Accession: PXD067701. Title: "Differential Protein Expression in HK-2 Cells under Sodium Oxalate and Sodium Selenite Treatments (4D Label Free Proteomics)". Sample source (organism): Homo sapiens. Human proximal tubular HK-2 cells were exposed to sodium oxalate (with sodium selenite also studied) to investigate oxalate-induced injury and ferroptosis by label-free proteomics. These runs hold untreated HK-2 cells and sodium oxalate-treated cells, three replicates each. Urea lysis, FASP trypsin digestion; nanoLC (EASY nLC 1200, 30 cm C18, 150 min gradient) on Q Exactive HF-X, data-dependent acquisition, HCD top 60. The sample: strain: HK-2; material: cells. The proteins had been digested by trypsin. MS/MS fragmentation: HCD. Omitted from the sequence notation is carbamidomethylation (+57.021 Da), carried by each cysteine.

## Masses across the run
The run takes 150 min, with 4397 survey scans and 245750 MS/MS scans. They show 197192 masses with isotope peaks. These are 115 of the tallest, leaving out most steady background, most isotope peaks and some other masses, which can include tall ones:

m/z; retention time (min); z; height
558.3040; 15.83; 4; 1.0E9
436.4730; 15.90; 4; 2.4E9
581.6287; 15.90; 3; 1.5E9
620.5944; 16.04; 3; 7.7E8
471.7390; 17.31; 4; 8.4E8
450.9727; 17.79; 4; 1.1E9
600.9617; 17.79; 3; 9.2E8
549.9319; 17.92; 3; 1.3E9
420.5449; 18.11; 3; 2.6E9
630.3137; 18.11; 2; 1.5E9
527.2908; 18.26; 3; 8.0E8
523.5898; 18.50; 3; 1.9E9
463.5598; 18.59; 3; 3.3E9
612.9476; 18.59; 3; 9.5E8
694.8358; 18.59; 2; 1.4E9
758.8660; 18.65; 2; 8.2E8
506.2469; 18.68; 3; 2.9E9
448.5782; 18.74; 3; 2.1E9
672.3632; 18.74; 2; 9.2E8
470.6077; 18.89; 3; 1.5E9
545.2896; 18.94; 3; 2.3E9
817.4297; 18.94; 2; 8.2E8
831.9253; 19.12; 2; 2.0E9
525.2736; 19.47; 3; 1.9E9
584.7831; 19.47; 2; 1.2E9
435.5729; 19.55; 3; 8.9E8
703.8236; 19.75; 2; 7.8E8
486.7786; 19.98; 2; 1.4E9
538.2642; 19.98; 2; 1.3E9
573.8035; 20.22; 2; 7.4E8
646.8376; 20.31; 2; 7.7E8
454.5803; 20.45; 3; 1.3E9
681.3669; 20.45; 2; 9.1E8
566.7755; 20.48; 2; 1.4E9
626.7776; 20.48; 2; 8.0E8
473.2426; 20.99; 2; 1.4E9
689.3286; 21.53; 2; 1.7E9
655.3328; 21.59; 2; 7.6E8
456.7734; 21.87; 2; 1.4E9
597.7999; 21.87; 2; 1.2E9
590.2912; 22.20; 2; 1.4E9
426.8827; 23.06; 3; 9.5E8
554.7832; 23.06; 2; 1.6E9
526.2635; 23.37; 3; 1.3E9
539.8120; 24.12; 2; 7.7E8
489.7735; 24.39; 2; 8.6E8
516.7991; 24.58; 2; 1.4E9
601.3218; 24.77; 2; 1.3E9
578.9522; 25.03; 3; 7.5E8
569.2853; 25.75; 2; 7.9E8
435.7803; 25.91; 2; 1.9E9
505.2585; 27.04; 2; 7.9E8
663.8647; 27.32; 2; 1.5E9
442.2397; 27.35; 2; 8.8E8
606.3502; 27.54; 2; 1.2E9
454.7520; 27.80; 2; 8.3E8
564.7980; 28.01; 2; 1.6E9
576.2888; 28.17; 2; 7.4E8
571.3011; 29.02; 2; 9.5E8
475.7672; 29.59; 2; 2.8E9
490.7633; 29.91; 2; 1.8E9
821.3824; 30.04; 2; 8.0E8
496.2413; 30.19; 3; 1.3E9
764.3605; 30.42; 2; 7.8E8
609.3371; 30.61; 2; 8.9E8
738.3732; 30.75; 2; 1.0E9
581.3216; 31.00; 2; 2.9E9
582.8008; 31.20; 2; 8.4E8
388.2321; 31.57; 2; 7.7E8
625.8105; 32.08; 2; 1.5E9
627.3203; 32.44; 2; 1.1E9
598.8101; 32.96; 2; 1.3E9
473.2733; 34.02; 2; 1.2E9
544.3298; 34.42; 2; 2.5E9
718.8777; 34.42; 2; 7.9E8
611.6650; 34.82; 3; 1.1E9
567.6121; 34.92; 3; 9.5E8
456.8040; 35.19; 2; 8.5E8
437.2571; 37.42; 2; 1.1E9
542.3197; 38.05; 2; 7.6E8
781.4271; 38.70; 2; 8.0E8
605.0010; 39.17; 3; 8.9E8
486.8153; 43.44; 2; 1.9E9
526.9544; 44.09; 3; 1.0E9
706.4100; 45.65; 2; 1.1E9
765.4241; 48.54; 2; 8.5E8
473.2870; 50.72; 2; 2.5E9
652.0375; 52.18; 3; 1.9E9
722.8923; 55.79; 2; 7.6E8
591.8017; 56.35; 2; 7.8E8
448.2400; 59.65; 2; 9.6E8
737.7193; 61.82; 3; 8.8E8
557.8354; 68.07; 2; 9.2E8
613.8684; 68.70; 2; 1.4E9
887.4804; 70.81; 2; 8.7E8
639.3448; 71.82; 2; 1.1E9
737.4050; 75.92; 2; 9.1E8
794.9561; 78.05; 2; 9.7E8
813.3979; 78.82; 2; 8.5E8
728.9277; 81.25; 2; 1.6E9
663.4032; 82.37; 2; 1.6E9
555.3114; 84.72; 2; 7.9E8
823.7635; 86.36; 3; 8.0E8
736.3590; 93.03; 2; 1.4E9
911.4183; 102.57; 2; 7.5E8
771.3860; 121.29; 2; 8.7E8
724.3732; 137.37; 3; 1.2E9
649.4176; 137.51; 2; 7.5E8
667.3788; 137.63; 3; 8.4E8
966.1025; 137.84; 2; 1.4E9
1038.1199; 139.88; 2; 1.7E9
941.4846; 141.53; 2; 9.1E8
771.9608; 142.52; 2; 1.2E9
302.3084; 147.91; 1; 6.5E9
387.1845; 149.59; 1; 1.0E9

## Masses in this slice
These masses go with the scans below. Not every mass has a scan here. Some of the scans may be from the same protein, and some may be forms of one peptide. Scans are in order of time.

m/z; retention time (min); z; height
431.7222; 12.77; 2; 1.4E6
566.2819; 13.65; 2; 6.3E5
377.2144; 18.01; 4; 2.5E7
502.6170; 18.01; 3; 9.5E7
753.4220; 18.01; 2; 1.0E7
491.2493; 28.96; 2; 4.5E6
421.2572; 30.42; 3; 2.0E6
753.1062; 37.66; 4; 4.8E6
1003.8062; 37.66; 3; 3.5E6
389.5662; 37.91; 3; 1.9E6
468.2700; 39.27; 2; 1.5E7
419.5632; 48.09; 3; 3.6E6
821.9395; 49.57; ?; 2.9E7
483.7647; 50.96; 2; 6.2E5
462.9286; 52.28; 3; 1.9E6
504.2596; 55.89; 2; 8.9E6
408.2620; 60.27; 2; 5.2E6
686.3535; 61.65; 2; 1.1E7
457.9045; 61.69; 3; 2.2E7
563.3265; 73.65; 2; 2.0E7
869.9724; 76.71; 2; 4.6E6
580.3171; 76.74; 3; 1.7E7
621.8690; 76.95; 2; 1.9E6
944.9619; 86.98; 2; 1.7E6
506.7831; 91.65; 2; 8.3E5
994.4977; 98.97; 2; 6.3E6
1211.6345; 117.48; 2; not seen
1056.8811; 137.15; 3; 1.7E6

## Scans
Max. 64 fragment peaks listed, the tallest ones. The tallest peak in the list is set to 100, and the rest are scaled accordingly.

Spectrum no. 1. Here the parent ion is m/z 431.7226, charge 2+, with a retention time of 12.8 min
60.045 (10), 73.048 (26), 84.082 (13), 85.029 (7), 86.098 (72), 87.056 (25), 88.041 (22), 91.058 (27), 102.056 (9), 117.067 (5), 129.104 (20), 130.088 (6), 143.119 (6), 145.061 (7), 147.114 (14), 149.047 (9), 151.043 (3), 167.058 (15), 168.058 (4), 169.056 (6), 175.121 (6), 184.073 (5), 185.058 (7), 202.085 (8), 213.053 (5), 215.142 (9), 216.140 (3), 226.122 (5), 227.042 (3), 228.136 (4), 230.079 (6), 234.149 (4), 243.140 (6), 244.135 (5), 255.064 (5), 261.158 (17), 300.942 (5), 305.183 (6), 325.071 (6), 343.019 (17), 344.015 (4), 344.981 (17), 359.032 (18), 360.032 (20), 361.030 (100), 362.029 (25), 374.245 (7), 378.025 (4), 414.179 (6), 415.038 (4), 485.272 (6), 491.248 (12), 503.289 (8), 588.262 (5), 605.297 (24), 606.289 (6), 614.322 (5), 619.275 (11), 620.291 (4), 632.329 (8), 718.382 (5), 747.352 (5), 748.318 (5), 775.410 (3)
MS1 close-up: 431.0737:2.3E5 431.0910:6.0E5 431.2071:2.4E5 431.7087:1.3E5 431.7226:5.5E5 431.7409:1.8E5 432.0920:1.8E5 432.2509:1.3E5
Marked peaks: 86.098 = imm(L/I) | 87.056 = imm(N) | 605.297 = y6 | 129.104 = y1-H2O | 147.114 = y1 | 84.082 = imm(K-NH3) | 491.248 = y5 | 60.045 = a1 | 102.056 = imm(E) | 145.061 = b2 | 130.088 = y1-NH3 | 305.183 = y3 | 117.067 = a2 | 718.382 = y7 | 588.262 = y6-NH3 | 234.149 = y2 | 216.140 = y2-H2O | 775.410 = y8
Rank 1: SGLNGEASK
Estimated confidence: 95%

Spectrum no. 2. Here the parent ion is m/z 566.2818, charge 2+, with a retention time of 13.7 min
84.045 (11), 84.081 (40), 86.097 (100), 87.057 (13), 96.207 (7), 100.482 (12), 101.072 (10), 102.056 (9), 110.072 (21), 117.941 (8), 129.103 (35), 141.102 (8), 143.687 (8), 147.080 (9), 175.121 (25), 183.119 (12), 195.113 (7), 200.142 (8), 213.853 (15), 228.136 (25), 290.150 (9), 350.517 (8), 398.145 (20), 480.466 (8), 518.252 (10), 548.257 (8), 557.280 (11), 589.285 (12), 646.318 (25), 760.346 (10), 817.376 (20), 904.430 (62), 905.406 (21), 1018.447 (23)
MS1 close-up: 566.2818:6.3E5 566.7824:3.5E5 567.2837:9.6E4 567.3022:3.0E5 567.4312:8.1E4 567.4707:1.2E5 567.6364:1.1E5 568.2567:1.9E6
Marked peaks: 86.097 = imm(L/I) | 646.318 = y6 | 228.136 = b2 | 175.121 = y1 | 1018.447 = y10 | 817.376 = y8 | 589.285 = y5 | 84.045 = imm(E-H2O) | 518.252 = y4 | 760.346 = y7 | 290.150 = y2 | 200.142 = a2
Rank 1: INSGNGAVEDR
Estimated confidence: 99%

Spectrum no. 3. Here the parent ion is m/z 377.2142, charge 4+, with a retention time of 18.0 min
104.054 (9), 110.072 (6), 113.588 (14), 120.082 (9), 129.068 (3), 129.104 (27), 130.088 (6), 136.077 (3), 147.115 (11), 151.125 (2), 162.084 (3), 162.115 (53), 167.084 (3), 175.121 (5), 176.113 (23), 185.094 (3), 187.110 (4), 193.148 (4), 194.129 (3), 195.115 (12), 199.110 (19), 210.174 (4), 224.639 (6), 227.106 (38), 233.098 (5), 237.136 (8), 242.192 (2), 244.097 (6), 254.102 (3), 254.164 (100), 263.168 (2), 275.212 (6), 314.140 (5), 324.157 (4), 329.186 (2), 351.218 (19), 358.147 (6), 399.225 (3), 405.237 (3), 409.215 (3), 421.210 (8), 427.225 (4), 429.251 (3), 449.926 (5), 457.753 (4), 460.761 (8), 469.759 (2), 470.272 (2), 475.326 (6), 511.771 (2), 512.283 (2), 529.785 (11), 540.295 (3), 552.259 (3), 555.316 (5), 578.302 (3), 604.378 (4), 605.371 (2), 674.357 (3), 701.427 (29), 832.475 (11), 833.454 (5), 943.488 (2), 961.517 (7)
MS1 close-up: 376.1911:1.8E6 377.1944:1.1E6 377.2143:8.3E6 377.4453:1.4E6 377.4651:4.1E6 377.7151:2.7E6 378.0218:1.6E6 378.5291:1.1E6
Marked peaks: 254.164 = b2 | 227.106 = PE internal | 701.427 = y6 | 129.104 = y1-H2O | 176.113 = b3^2 | 199.110 = PE-CO internal | 351.218 = b3 | 195.115 = PP internal | 529.785 = y9^2 | 832.475 = y7 | 147.115 = y1 | 104.054 = imm(M) | 421.210 = PPPE internal | 237.136 = b2-NH3 | 961.517 = y8 | 130.088 = y1-NH3 | 275.212 = y2 | 475.326 = y4 | 358.147 = PEM internal | 224.639 = b4^2 | 314.140 = PES internal | 604.378 = y5 | 427.225 = PESL internal | 324.157 = PPE internal | 552.259 = PPPEM internal | 674.357 = b6 | 578.302 = y10^2 | 943.488 = y8-H2O | 242.192 = LK internal
Rank 1: RPPPPEMPESLKK
Estimated confidence: 99%

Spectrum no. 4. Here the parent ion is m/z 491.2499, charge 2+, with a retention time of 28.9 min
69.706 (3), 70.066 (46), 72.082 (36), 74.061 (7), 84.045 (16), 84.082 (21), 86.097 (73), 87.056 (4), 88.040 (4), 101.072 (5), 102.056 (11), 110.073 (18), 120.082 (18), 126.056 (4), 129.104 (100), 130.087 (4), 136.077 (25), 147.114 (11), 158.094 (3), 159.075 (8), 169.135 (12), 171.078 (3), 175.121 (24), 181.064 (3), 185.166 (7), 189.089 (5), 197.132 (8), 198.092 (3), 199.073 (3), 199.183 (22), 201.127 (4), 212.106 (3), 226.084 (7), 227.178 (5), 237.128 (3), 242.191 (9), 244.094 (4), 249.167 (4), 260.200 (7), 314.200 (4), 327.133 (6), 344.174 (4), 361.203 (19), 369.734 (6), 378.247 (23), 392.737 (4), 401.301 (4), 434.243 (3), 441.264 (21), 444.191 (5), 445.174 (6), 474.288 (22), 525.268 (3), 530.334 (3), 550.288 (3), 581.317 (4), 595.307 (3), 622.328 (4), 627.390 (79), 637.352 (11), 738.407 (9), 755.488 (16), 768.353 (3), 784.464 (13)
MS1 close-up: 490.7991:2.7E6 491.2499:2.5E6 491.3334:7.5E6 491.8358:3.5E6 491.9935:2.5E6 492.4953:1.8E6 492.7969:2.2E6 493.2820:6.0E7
Marked peaks: 86.097 = imm(L/I) | 136.077 = imm(Y) | 175.121 = y1 | 474.288 = y3 | 361.203 = y2 | 84.045 = imm(E-H2O) | 102.056 = a1 | 637.352 = y4 | 738.407 = y5 | 226.084 = b2-H2O | 74.061 = imm(T) | 327.133 = b3-H2O | 244.094 = b2 | 344.174 = y2-NH3 | 87.056 = imm(N) | 158.094 = y1-NH3
Rank 1: ENTYLWR
Estimated confidence: 99%

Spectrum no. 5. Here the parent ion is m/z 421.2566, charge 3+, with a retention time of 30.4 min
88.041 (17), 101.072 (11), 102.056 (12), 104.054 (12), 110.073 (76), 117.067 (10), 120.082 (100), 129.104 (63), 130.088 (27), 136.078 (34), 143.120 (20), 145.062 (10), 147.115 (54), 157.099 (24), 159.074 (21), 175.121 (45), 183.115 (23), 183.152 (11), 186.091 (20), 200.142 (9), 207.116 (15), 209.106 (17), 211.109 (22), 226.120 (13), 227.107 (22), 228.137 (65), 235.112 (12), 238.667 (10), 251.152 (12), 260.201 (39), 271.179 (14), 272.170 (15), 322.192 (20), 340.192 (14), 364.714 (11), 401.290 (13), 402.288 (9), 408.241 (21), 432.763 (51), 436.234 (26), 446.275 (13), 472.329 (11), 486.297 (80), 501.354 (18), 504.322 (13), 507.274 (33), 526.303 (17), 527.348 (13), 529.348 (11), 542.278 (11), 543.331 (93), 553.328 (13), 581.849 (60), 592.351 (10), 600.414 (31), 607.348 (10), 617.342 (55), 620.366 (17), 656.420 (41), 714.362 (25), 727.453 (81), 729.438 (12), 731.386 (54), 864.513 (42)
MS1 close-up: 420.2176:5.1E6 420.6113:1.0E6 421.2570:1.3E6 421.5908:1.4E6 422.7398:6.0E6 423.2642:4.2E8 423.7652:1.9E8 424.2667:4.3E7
Marked peaks: 543.331 = y5 | 727.453 = y7 | 110.073 = imm(H) | 129.104 = a2 | 581.849 = y12^2 | 432.763 = y8^2 | 175.121 = y1 | 864.513 = y8 | 656.420 = y6 | 157.099 = b2 | 186.091 = GGA internal | 322.192 = ALH internal | 526.303 = y5-NH3 | 272.170 = y5^2 | 271.179 = y2-NH3 | 553.328 = y11^2 | 446.275 = y4
Rank 1: VGGALHALPTGLR
Estimated confidence: 99%

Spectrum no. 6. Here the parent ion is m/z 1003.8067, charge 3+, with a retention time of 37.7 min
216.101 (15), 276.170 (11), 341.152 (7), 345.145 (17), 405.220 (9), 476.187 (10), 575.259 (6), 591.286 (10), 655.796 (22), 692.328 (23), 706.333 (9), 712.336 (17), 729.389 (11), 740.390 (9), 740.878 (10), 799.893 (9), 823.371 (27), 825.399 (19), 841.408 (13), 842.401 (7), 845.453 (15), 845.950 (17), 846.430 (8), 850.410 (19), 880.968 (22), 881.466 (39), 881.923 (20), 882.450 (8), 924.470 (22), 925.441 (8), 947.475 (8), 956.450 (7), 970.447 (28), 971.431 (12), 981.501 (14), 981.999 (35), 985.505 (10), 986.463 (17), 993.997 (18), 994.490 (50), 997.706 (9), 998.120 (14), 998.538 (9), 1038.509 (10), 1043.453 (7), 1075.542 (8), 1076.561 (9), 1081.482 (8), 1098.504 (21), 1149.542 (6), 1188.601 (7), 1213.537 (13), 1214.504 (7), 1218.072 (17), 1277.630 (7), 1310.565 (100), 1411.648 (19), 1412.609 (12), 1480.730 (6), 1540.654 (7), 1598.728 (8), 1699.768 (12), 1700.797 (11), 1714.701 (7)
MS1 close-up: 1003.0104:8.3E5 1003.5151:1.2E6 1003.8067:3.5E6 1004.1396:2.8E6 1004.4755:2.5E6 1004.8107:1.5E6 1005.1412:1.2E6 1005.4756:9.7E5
Marked peaks: 1310.565 = y11 | 970.447 = y8 | 823.371 = y7 | 692.328 = y6 | 924.470 = b8 | 655.796 = y11^2 | 1098.504 = y9 | 1411.648 = y12 | 850.410 = b15^2 | 825.399 = b7 | 986.463 = y17^2 | 1218.072 = y21^2 | 345.145 = b3 | 216.101 = b2 | 998.120 = parent-NH3^3 | 1213.537 = y10 | 841.408 = b15-H2O^2 | 276.170 = y2 | 476.187 = b4 | 591.286 = y5 | 1038.509 = b9 | 405.220 = y3 | 799.893 = b14^2 | 1081.482 = y9-NH3 | 1277.630 = b11-H2O | 1043.453 = y18^2 | 341.152 = PDQ internal | 956.450 = b17^2 | 1540.654 = y13 | 1149.542 = y20^2 | 575.259 = b5
Rank 1: SQEMVHLVNKESSETPDQFMTADETR
Estimated confidence: 99%

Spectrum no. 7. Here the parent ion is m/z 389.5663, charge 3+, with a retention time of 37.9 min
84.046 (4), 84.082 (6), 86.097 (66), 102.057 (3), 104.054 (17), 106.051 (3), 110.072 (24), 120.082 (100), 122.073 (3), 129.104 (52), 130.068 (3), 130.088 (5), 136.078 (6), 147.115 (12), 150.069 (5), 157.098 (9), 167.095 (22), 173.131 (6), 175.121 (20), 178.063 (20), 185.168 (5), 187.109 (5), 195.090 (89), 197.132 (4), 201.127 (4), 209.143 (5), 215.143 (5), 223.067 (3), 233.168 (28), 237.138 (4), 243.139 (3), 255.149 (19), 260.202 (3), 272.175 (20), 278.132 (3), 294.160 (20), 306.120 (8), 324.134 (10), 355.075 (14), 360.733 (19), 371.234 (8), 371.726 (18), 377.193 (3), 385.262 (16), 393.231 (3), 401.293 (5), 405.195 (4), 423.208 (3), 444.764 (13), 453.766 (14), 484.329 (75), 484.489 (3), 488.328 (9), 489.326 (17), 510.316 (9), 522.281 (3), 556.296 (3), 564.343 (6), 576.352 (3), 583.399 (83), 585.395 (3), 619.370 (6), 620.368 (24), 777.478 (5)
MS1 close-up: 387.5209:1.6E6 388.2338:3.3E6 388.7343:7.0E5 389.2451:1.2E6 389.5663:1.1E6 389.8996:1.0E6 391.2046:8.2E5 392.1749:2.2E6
Marked peaks: 120.082 = imm(F) | 195.090 = GH internal | 583.399 = y5 | 484.329 = y4 | 86.097 = imm(L/I) | 233.168 = a2 | 110.072 = imm(H) | 167.095 = GH-CO internal | 294.160 = GHV internal | 272.175 = y2 | 175.121 = y1 | 255.149 = y2-NH3 | 360.733 = y6^2 | 385.262 = y3 | 453.766 = y8^2 | 444.764 = y8-H2O^2 | 324.134 = EGH internal | 777.478 = y7 | 209.143 = HV-CO internal | 215.143 = IE-CO internal | 237.138 = HV internal | 84.046 = imm(E-H2O) | 393.231 = GHVV internal | 102.057 = imm(E) | 243.139 = IE internal
Rank 1: FIEGHVVIPR
Estimated confidence: 99%

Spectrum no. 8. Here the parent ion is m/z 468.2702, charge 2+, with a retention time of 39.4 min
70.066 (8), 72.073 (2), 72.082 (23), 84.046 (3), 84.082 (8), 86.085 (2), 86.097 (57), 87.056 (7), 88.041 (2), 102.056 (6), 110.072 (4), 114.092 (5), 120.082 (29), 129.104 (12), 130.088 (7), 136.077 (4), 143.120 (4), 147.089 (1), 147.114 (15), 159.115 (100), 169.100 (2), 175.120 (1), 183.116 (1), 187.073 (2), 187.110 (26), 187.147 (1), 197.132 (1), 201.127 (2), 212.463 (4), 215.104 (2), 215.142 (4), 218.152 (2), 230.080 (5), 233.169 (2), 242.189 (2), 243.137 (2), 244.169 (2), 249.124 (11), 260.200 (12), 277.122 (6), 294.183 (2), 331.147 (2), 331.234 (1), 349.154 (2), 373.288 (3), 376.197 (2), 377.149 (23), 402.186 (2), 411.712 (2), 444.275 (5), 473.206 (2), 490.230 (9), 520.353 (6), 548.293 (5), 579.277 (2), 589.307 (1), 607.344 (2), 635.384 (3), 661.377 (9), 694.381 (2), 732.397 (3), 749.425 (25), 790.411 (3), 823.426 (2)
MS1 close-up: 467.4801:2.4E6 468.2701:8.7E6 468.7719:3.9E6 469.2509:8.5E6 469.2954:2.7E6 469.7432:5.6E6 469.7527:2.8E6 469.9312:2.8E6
Marked peaks: 159.115 = a2 | 86.097 = imm(L/I) | 120.082 = imm(F) | 187.110 = b2 | 749.425 = y6 | 377.149 = NDF internal | 72.082 = imm(V) | 147.114 = y1 | 260.200 = y2 | 129.104 = y1-H2O | 84.082 = imm(K-NH3) | 130.088 = y1-NH3 | 87.056 = imm(N) | 520.353 = y4 | 230.080 = ND internal | 732.397 = y6-NH3 | 635.384 = y5 | 373.288 = y3 | 169.100 = b2-H2O | 242.189 = y2-H2O | 88.041 = imm(D)
Rank 1: SVNDFIIK
Estimated confidence: 99%

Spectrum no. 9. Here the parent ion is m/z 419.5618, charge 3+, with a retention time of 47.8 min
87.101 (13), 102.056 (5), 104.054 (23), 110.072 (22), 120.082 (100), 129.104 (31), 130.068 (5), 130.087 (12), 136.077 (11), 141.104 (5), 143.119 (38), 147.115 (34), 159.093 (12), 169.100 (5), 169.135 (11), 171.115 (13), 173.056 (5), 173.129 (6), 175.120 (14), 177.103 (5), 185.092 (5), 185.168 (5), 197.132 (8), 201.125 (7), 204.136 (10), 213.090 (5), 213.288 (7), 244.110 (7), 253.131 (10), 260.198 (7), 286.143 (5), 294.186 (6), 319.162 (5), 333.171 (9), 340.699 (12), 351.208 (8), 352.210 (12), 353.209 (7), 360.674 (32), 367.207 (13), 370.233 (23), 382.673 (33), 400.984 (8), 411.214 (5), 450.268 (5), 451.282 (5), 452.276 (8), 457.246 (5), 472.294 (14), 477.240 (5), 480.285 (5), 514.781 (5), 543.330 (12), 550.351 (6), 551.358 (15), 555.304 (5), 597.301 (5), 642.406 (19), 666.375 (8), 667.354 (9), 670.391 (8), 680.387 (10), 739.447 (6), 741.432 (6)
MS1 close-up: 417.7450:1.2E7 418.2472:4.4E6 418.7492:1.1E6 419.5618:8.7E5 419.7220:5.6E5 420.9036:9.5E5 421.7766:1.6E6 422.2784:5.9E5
Marked peaks: 120.082 = imm(F) | 110.072 = imm(H) | 472.294 = y4 | 175.120 = y1 | 340.699 = y6^2 | 543.330 = y5 | 159.093 = imm(W) | 680.387 = y6 | 177.103 = a2 | 555.304 = y10^2
Rank 1: FGWSVHAPSLR
Estimated confidence: 80%
Alternative assignments: other (20%)

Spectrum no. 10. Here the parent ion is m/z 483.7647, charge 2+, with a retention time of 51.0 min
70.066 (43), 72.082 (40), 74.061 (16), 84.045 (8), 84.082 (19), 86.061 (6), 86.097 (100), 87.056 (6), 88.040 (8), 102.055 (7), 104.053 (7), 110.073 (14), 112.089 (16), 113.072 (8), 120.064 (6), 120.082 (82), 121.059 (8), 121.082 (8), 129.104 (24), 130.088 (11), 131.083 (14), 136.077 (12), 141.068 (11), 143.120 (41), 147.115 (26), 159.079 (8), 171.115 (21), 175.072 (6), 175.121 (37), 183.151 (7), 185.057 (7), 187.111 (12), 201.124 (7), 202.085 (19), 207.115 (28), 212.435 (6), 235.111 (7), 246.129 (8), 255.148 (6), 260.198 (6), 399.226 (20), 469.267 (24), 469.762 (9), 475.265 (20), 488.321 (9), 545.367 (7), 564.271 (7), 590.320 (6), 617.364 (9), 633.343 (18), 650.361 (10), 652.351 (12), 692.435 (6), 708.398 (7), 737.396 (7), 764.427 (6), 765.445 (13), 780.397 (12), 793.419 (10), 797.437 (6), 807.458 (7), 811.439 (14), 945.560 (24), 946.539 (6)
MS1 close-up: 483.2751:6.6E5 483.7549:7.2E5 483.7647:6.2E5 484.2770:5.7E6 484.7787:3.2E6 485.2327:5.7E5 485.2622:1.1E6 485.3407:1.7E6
Marked peaks: 86.097 = imm(L/I) | 120.082 = imm(F) | 147.115 = y1 | 129.104 = y1-H2O | 202.085 = b2 | 84.082 = imm(K-NH3) | 765.445 = y7 | 652.351 = y6 | 130.088 = y1-NH3 | 104.053 = imm(M) | 185.057 = b2-NH3 | 87.056 = imm(N) | 260.198 = y2
Rank 1: SNLGMFGIK
Estimated confidence: 60%
Alternative assignments: other (40%)

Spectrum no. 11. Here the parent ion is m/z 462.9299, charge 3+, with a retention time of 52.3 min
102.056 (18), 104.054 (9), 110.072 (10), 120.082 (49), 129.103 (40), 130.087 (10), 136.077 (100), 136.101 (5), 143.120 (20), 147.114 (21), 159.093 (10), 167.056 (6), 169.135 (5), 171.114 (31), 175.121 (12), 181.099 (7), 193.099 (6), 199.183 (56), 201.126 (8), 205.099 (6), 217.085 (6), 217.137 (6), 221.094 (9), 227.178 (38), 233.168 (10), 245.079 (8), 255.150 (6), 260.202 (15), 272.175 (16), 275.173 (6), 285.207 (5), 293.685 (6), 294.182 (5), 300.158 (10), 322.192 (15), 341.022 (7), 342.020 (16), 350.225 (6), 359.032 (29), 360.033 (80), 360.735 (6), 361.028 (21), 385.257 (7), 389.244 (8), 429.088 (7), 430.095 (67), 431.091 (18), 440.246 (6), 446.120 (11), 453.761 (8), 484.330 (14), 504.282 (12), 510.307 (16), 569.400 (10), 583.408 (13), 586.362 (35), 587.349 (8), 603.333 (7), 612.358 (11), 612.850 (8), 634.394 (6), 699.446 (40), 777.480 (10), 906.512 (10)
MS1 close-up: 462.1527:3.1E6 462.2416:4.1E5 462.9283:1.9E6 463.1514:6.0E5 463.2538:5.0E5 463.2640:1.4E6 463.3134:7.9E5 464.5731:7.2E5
Against scan 7, the neutral mass is about 220.09 Da heavier. The peaks in common include scan 7's y1, y2, y3, y4, y5, y6^2, y7 and y8^2.
Marked peaks: 136.077 = imm(Y) | 120.082 = imm(F) | 102.056 = imm(E) | 510.307 = y9^2 | 272.175 = y2 | 484.330 = y4 | 583.408 = y5 | 175.121 = y1 | 612.358 = y11^2 | 110.072 = imm(H) | 300.158 = IEG internal | 777.480 = y7 | 906.512 = y8 | 221.094 = b2 | 453.761 = y8^2 | 389.244 = y7^2 | 385.257 = y3 | 193.099 = a2 | 360.735 = y6^2 | 255.150 = y2-NH3
Rank 1: YGFIEGHVVIPR
Estimated confidence: 99%

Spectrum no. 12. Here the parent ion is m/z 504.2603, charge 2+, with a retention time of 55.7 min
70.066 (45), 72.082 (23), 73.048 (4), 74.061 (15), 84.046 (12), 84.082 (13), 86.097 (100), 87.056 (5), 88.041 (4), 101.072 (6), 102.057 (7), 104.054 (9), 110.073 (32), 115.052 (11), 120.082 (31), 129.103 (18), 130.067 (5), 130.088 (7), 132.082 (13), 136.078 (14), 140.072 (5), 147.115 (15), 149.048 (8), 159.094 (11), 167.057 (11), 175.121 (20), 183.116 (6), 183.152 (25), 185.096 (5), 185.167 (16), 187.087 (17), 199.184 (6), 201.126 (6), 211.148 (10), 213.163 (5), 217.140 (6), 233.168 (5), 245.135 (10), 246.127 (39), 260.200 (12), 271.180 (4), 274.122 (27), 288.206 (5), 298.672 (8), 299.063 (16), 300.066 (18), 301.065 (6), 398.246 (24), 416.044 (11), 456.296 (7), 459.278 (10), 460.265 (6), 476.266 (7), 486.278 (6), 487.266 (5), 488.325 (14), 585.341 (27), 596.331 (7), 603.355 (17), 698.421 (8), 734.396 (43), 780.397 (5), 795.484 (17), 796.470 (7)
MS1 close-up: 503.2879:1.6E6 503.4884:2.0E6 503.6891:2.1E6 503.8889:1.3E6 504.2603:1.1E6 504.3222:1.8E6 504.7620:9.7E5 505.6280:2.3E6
Marked peaks: 86.097 = imm(L/I) | 734.396 = y6 | 246.127 = a2 | 585.341 = y5-H2O | 274.122 = b2 | 72.082 = imm(V) | 175.121 = y1 | 603.355 = y5 | 74.061 = imm(T) | 488.325 = y4 | 159.094 = imm(W) | 104.054 = imm(M) | 288.206 = y2 | 88.041 = imm(D) | 271.180 = y2-NH3
Rank 1: SWMDTVIR
Estimated confidence: 99%

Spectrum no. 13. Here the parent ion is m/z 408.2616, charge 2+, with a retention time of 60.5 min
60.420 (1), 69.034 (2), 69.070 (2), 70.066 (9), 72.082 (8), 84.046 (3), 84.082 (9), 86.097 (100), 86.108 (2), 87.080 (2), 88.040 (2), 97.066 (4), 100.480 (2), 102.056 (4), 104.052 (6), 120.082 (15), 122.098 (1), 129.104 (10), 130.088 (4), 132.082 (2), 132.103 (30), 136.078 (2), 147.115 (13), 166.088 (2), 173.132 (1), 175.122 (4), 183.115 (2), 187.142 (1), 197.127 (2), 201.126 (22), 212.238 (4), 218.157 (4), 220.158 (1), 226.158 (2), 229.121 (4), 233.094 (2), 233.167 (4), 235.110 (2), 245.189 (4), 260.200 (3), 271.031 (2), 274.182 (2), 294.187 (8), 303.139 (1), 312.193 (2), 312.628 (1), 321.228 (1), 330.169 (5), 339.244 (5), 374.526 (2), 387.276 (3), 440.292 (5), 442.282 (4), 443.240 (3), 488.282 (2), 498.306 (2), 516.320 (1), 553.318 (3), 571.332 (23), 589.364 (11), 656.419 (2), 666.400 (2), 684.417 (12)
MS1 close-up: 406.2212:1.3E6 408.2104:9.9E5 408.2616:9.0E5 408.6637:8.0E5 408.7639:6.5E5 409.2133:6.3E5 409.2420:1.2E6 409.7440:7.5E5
Marked peaks: 86.097 = imm(L/I) | 132.103 = y1 | 571.332 = b5 | 684.417 = b6 | 70.066 = imm(P) | 84.082 = imm(K-NH3) | 294.187 = PIT-H2O internal | 104.052 = imm(M) | 440.292 = b4 | 339.244 = b3 | 245.189 = y2 | 443.240 = PITM internal | 553.318 = b5-H2O | 226.158 = b2 | 312.193 = PIT internal
Rank 1: KPITMLL
Estimated confidence: 95%

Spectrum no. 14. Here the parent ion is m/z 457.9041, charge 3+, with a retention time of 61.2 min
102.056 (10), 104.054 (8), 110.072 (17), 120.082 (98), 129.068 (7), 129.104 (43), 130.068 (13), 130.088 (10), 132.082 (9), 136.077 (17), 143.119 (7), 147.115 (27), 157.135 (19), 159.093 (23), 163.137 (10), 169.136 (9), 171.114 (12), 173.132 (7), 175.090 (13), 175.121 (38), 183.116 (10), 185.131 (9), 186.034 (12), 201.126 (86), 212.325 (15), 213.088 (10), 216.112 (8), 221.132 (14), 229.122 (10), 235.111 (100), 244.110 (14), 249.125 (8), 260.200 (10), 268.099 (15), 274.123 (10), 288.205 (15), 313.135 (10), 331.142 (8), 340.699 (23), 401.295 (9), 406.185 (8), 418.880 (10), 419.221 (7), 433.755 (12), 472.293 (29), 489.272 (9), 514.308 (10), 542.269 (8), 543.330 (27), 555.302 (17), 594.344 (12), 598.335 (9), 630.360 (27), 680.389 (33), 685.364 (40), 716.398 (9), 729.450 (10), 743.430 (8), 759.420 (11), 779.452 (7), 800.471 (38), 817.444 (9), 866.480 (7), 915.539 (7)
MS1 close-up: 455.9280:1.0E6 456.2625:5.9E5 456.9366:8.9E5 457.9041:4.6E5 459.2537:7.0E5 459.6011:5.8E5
Marked peaks: 235.111 = a2 | 120.082 = imm(F) | 175.121 = y1 | 680.389 = y6 | 472.293 = y4 | 543.330 = y5 | 159.093 = imm(W) | 340.699 = y6^2 | 555.302 = y10^2 | 110.072 = imm(H) | 288.205 = y2 | 433.755 = y8^2 | 313.135 = GWS-H2O internal | 331.142 = GWS internal | 406.185 = b7-H2O^2 | 779.452 = y7
Rank 1: DFGWSVHAPSLR
Estimated confidence: 99%

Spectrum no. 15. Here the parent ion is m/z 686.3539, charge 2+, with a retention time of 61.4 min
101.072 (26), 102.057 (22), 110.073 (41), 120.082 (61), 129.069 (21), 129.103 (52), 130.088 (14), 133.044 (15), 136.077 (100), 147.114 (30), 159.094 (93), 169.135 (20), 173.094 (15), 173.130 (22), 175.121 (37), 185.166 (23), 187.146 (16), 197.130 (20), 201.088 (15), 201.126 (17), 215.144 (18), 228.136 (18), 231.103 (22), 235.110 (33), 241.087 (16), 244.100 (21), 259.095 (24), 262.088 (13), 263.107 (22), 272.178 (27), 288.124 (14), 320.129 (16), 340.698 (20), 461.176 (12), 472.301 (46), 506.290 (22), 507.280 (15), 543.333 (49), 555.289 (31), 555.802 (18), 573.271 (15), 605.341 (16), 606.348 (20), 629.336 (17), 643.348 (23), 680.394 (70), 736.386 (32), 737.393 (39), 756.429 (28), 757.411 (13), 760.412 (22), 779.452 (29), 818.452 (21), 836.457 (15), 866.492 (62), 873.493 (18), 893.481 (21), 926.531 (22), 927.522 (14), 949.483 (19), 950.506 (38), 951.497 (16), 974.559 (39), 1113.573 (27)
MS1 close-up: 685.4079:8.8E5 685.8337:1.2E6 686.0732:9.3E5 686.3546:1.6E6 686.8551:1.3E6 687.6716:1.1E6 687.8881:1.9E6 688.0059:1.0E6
The same neutral mass as scan 14, in a different charge state and at about the same time. Shared peaks include that scan's y1, y4, y5, y6, y6^2 and y7.
Marked peaks: 159.094 = imm(W) | 680.394 = y6 | 866.492 = y8 | 120.082 = imm(F) | 543.333 = y5 | 472.301 = y4 | 110.073 = imm(H) | 175.121 = y1 | 235.110 = a2 | 779.452 = y7 | 263.107 = b2 | 340.698 = y6^2 | 320.129 = b3
Rank 1: DFGWSVHAPSLR
Estimated confidence: 99%

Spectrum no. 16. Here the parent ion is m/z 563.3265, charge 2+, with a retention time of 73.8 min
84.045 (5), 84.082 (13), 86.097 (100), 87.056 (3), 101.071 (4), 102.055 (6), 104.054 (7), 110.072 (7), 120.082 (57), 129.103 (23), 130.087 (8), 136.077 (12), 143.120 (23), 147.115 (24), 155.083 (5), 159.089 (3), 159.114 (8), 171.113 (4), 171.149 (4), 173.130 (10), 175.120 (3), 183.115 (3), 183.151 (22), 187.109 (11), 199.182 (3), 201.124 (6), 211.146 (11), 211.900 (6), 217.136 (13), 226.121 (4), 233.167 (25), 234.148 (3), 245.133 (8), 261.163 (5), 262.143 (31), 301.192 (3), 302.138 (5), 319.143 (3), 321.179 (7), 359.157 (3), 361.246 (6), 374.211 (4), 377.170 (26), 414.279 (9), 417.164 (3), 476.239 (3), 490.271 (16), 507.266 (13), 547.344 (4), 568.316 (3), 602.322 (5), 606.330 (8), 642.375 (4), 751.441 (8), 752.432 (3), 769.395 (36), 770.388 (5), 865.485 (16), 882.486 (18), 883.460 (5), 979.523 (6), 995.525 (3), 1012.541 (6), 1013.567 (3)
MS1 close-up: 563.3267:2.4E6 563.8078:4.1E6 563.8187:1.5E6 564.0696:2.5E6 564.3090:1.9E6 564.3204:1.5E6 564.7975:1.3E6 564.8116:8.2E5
Marked peaks: 86.097 = imm(L/I) | 120.082 = imm(F) | 233.167 = a2 | 147.115 = y1 | 129.103 = y1-H2O | 865.485 = y8 | 84.082 = imm(K-NH3) | 751.441 = y7 | 130.087 = y1-NH3 | 979.523 = b9 | 1012.541 = y9 | 361.246 = y3 | 261.163 = b2 | 547.344 = y5 | 87.056 = imm(N) | 995.525 = y9-NH3 | 319.143 = FNG internal
Rank 1: IFNGFSVTLK
Estimated confidence: 99%

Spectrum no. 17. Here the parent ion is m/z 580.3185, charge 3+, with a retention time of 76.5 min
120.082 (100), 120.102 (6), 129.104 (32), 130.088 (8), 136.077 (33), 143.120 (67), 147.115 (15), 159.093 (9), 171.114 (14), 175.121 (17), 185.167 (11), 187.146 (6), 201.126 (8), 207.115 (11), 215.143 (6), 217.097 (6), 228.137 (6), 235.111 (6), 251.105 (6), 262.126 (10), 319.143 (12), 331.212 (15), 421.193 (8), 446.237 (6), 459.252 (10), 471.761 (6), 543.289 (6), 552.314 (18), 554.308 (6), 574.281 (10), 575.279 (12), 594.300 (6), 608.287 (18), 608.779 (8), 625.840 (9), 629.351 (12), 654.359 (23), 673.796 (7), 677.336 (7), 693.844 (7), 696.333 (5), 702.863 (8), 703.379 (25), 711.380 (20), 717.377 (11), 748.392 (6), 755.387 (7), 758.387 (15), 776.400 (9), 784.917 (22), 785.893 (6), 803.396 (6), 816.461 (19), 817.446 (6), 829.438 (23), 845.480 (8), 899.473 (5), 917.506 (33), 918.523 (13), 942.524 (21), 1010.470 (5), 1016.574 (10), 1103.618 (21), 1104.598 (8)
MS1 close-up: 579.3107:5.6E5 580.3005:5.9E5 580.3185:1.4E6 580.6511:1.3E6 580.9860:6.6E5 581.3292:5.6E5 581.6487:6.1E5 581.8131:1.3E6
Marked peaks: 120.082 = imm(F) | 143.120 = a2 | 917.506 = y8 | 703.379 = y6 | 654.359 = y12^2 | 784.917 = y14^2 | 1103.618 = y10 | 711.380 = y13^2 | 816.461 = y7 | 552.314 = y10^2 | 175.121 = y1 | 331.212 = y3 | 171.114 = b2 | 575.279 = y5 | 319.143 = FNG internal | 207.115 = FS-CO internal | 1016.574 = y9 | 459.252 = y8^2 | 625.840 = y11^2 | 776.400 = y14-NH3^2 | 702.863 = y13-NH3^2 | 201.126 = VT internal | 217.097 = FS-H2O internal | 446.237 = y4 | 235.111 = FS internal | 696.333 = b13-NH3^2
Rank 1: GIFNGFSVTLKEDGVR
Estimated confidence: 99%

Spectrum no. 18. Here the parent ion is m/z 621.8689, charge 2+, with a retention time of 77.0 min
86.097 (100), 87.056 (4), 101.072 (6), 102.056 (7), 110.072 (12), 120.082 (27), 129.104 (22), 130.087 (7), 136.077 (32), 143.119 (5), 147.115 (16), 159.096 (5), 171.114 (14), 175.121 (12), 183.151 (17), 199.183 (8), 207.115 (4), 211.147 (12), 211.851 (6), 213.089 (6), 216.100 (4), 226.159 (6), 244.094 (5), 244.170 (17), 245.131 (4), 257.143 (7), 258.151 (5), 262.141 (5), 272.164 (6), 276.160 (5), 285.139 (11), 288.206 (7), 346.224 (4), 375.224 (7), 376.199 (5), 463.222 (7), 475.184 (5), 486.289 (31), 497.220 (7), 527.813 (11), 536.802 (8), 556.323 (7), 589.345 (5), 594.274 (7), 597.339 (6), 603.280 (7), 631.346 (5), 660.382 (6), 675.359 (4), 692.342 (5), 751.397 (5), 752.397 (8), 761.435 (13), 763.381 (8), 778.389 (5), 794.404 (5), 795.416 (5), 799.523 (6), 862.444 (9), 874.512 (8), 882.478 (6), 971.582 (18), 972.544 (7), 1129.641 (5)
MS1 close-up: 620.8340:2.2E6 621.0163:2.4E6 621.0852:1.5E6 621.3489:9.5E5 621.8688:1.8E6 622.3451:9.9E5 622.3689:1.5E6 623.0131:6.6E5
Marked peaks: 86.097 = imm(L/I) | 486.289 = y8^2 | 129.104 = y1-H2O | 971.582 = y8 | 244.170 = a3 | 147.115 = y1 | 171.114 = b2 | 761.435 = y6 | 527.813 = y9-H2O^2 | 874.512 = y7 | 536.802 = y9^2 | 130.087 = y1-NH3 | 556.323 = y10-H2O^2 | 102.056 = imm(E) | 375.224 = y3 | 272.164 = b3 | 143.119 = a2 | 258.151 = y2-H2O | 276.160 = y2 | 1129.641 = y10
Rank 1: LGTPLCIIVEK
Estimated confidence: 99%

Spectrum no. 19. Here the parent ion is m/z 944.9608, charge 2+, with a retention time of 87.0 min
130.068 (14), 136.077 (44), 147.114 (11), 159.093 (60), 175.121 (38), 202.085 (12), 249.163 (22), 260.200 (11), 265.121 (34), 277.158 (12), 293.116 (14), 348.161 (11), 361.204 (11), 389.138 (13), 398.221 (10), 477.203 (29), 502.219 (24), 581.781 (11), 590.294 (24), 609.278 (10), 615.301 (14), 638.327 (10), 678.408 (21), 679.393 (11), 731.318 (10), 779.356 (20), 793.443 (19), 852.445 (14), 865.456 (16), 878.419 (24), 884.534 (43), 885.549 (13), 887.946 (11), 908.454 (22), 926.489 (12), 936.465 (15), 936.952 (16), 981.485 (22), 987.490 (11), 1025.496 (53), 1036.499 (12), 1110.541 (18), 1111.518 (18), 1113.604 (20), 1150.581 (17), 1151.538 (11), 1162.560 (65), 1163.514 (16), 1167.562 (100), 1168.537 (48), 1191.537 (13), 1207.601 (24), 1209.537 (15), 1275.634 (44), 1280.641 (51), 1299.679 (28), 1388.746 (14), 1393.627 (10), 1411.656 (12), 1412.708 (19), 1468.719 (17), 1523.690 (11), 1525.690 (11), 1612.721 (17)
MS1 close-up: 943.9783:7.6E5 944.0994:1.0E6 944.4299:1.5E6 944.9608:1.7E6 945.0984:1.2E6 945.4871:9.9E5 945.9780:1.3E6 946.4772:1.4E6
Relative to scan 4, this peptide measures about 907.42 Da heavier. Shared peaks include that scan's y1 and y2. Moved by the same mass: that scan's b2 to 1151.538 (b10 here).
Marked peaks: 1167.562 = y9 | 159.093 = imm(W) | 1280.641 = y10 | 136.077 = imm(Y) | 175.121 = y1 | 249.163 = a2 | 981.485 = y7 | 1110.541 = y8 | 1612.721 = y13 | 852.445 = y6 | 1411.656 = y11 | 277.158 = b2 | 1151.538 = b10 | 361.204 = y2 | 1525.690 = y12 | 609.278 = b5
Rank 1: LYSNMLGEENTYLWR
Estimated confidence: 99%

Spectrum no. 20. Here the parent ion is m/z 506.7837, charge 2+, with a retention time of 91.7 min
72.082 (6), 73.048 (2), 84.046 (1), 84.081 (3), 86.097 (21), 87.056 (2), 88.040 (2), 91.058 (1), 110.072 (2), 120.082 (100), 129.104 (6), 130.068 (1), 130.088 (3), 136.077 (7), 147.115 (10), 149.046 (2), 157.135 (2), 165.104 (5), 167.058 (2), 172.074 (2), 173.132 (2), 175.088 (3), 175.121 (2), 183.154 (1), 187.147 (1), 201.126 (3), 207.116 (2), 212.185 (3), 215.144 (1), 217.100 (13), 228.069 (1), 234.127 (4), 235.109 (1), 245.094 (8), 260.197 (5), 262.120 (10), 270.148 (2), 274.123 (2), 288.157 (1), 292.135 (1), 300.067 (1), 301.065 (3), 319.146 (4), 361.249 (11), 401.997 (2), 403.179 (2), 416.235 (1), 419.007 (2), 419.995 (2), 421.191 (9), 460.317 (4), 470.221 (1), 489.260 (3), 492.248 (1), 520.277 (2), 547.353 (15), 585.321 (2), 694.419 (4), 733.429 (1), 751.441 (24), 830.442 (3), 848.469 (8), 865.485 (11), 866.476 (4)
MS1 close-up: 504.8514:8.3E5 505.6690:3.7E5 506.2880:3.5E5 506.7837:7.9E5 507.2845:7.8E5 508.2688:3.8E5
Compared with scan 16, the neutral mass is about 113.09 Da lighter. The peaks in common include that scan's y1, y3, y5, y7 and y8.
Marked peaks: 120.082 = imm(F) | 751.441 = y7 | 86.097 = imm(L/I) | 547.353 = y5 | 217.100 = FS-H2O internal | 865.485 = y8 | 361.249 = y3 | 147.115 = y1 | 262.120 = b2 | 245.094 = b2-NH3 | 848.469 = y8-NH3 | 129.104 = y1-H2O | 72.082 = imm(V) | 260.197 = y2 | 319.146 = b3 | 234.127 = a2 | 694.419 = y6 | 460.317 = y4 | 130.088 = y1-NH3 | 84.081 = imm(K-NH3) | 201.126 = VT internal | 270.148 = SVT-H2O internal | 207.116 = FS-CO internal | 87.056 = imm(N) | 172.074 = NG internal | 288.157 = SVT internal | 235.109 = FS internal | 733.429 = y7-H2O
Rank 1: FNGFSVTLK
Estimated confidence: 99%

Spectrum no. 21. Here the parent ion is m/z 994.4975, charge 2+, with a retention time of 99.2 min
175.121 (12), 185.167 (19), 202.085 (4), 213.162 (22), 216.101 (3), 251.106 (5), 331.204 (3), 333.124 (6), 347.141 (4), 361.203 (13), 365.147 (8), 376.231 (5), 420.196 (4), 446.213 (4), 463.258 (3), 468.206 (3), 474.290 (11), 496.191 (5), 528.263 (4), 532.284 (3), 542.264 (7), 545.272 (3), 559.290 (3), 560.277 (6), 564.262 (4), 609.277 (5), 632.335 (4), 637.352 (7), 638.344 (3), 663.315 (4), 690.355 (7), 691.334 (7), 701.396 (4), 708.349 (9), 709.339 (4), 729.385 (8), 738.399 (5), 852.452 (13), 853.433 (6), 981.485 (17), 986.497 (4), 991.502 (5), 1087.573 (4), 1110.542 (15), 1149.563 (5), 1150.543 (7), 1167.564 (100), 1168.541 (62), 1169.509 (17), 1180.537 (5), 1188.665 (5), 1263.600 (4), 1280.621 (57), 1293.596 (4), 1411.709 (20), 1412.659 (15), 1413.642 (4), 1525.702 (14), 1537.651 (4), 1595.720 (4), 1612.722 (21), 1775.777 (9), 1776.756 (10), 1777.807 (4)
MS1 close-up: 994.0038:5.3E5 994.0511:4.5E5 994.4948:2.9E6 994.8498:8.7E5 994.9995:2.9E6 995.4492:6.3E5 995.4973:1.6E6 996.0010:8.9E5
Relative to scan 19, the neutral mass is about 99.07 Da heavier. Shared peaks include that scan's y2, y6, y7, y8, y9, y10, y12 and y13. Moved by the same mass: scan 19's b2 to 376.231 (b3 here), b5 to 708.349 (b6 here).
Marked peaks: 1167.564 = y9 | 1280.621 = y10 | 213.162 = b2 | 1612.722 = y13 | 1411.709 = y11 | 185.167 = a2 | 981.485 = y7 | 1110.542 = y8 | 1525.702 = y12 | 852.452 = y6 | 361.203 = y2 | 175.121 = y1 | 474.290 = y3 | 1775.777 = y14 | 708.349 = b6 | 365.147 = YSN internal | 637.352 = y4 | 1150.543 = y9-NH3 | 333.124 = SNM internal | 560.277 = b5-NH3 | 1149.563 = y9-H2O | 376.231 = b3 | 738.399 = y5 | 251.106 = YS internal | 496.191 = YSNM internal | 202.085 = SN internal | 347.141 = YSN-H2O internal | 446.213 = SNML internal | 1595.720 = y13-NH3 | 1263.600 = y10-NH3 | 559.290 = b5-H2O | 216.101 = NT internal | 463.258 = b4
Rank 1: VLYSNMLGEENTYLWR
Estimated confidence: 99%

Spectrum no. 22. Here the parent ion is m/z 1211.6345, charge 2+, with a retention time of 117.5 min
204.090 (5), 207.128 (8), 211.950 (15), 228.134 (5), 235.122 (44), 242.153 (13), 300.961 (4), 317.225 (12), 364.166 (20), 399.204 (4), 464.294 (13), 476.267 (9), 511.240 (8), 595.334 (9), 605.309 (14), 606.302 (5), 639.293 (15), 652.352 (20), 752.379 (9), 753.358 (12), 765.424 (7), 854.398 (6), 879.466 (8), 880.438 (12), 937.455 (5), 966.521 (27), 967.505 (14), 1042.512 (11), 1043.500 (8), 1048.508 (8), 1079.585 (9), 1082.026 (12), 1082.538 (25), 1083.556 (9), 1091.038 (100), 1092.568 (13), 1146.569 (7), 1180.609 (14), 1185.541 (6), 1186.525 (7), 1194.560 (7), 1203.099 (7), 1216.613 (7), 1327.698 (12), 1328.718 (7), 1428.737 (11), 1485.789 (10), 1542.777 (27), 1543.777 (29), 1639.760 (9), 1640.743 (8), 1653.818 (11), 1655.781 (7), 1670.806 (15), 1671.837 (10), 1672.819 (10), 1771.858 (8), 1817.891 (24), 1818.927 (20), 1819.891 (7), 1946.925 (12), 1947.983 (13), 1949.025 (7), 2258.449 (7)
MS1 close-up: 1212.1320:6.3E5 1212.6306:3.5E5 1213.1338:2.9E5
Marked peaks: 1091.038 = y20^2 | 235.122 = PH internal | 1543.777 = b14 | 966.521 = y9 | 1542.777 = y15 | 1082.538 = y20-NH3^2 | 1817.891 = y17 | 364.166 = PHE internal | 652.352 = y6 | 639.293 = PHEFQ internal | 605.309 = b5 | 242.153 = b2 | 464.294 = y4 | 1082.026 = b20^2 | 880.438 = b7 | 317.225 = y3 | 1327.698 = y12 | 1042.512 = y19^2 | 1428.737 = y13 | 1653.818 = y16-NH3 | 1485.789 = y14 | 752.379 = b6 | 1079.585 = y10 | 1639.760 = b15-H2O | 595.334 = y5 | 476.267 = b4 | 1640.743 = b15-NH3 | 879.466 = y8 | 1146.569 = y21-NH3^2 | 765.424 = y7 | 1203.099 = parent-NH3^2 | 937.455 = b8 | 228.134 = NL internal
Rank 1: LQPHEFQGGTFTISNLGMFGIK
Estimated confidence: 99%

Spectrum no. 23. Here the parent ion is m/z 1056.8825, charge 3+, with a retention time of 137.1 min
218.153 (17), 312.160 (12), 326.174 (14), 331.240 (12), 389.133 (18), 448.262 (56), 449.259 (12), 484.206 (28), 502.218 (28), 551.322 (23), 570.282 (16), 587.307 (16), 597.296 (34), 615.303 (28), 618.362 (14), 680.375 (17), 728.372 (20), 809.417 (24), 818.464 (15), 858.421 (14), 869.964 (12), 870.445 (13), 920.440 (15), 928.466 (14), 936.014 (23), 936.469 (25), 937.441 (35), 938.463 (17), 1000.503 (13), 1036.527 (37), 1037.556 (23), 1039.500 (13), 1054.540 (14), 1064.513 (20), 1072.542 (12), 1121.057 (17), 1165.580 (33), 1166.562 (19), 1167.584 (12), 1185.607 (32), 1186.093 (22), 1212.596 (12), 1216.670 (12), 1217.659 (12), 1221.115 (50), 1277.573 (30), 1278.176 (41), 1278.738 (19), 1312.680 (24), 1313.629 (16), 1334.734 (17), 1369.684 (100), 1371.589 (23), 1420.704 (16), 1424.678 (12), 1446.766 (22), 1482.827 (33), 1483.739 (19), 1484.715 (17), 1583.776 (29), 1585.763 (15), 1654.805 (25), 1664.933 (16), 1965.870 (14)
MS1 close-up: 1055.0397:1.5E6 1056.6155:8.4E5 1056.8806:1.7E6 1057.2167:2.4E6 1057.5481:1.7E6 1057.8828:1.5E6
Marked peaks: 1369.684 = y12 | 1221.115 = y22^2 | 1036.527 = y9 | 597.296 = b6-H2O | 1165.580 = y10 | 1185.607 = y21^2 | 1583.776 = y14 | 502.218 = b5 | 615.303 = b6 | 484.206 = b5-H2O | 1654.805 = y15 | 809.417 = y7 | 551.322 = y5 | 1064.513 = y19^2 | 728.372 = b7 | 389.133 = SEGD internal | 680.375 = y6 | 1121.057 = y20^2 | 218.153 = y2 | 1484.715 = y27^2 | 587.307 = a6 | 920.440 = y8-NH3 | 928.466 = b9 | 331.240 = y3 | 1212.596 = y22-NH3^2 | 312.160 = b3-H2O
Rank 1: LSEGDLLAEIETDKATIGFEVQEEGYLAK
Estimated confidence: 99%

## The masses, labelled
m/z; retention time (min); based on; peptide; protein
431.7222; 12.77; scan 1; SGLNGEASK; CD44
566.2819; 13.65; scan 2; INSGNGAVEDR; CD44
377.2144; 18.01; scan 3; RPPPPEMPESLKK; SLC25A3 (or a close relative)
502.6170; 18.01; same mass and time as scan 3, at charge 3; RPPPPEMPESLKK; SLC25A3 (or a close relative)
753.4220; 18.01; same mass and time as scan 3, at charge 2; RPPPPEMPESLKK; SLC25A3 (or a close relative)
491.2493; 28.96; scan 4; ENTYLWR; SLC25A3 (or a close relative)
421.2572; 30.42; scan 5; VGGALHALPTGLR; PPOX
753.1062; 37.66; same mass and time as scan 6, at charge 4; SQEMVHLVNKESSETPDQFMTADETR; CD44
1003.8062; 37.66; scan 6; SQEMVHLVNKESSETPDQFMTADETR; CD44
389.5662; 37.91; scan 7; FIEGHVVIPR; CD44
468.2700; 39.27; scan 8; SVNDFIIK; DLAT (or a close relative)
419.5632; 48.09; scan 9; FGWSVHAPSLR (uncertain); AURKB, if the peptide is right
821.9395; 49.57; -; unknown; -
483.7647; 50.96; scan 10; SNLGMFGIK (uncertain); DLAT, if the peptide is right
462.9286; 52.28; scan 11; YGFIEGHVVIPR; CD44
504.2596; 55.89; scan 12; SWMDTVIR; DLAT
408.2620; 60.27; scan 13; KPITMLL; DLAT
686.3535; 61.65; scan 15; DFGWSVHAPSLR; AURKB
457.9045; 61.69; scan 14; DFGWSVHAPSLR; AURKB
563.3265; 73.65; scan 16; IFNGFSVTLK; SLC25A3 (or a close relative)
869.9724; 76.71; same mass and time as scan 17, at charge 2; GIFNGFSVTLKEDGVR; SLC25A3 (or a close relative)
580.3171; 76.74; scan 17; GIFNGFSVTLKEDGVR; SLC25A3 (or a close relative)
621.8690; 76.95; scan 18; LGTPLCIIVEK; DLAT
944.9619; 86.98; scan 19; LYSNMLGEENTYLWR; SLC25A3 (or a close relative)
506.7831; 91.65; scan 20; FNGFSVTLK; SLC25A3 (or a close relative)
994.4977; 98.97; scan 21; VLYSNMLGEENTYLWR; SLC25A3 (or a close relative)
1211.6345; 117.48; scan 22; LQPHEFQGGTFTISNLGMFGIK; DLAT
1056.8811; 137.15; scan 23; LSEGDLLAEIETDKATIGFEVQEEGYLAK; DLAT

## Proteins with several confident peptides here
- Scans 1, 2, 6, 7 and 11: 5 peptides of CD44 antigen (CD44, P16070). These scans cover residues 79-90, 684-694 and 697-731 of its 742 residues.
- Scans 3, 4, 16, 17, 19, 20 and 21: 7 peptides of Isoform B of Solute carrier family 25 member 3 (SLC25A3, Q00325-2). These scans cover residues 101-116, 145-160 and 343-355 of its 361 residues. Each could also come from a close relative.
- Scans 8, 12, 13, 18, 22 and 23: 6 peptides of Dihydrolipoyllysine-residue acetyltransferase component of pyruvate dehydrogenase complex, mitochondrial (DLAT, P10515). These scans cover residues 246-274, 286-296, 475-482, 497-504, 553-574 and 641-647 of its 647 residues. 1 of the peptides could also come from a close relative. Scan 10 may belong here too.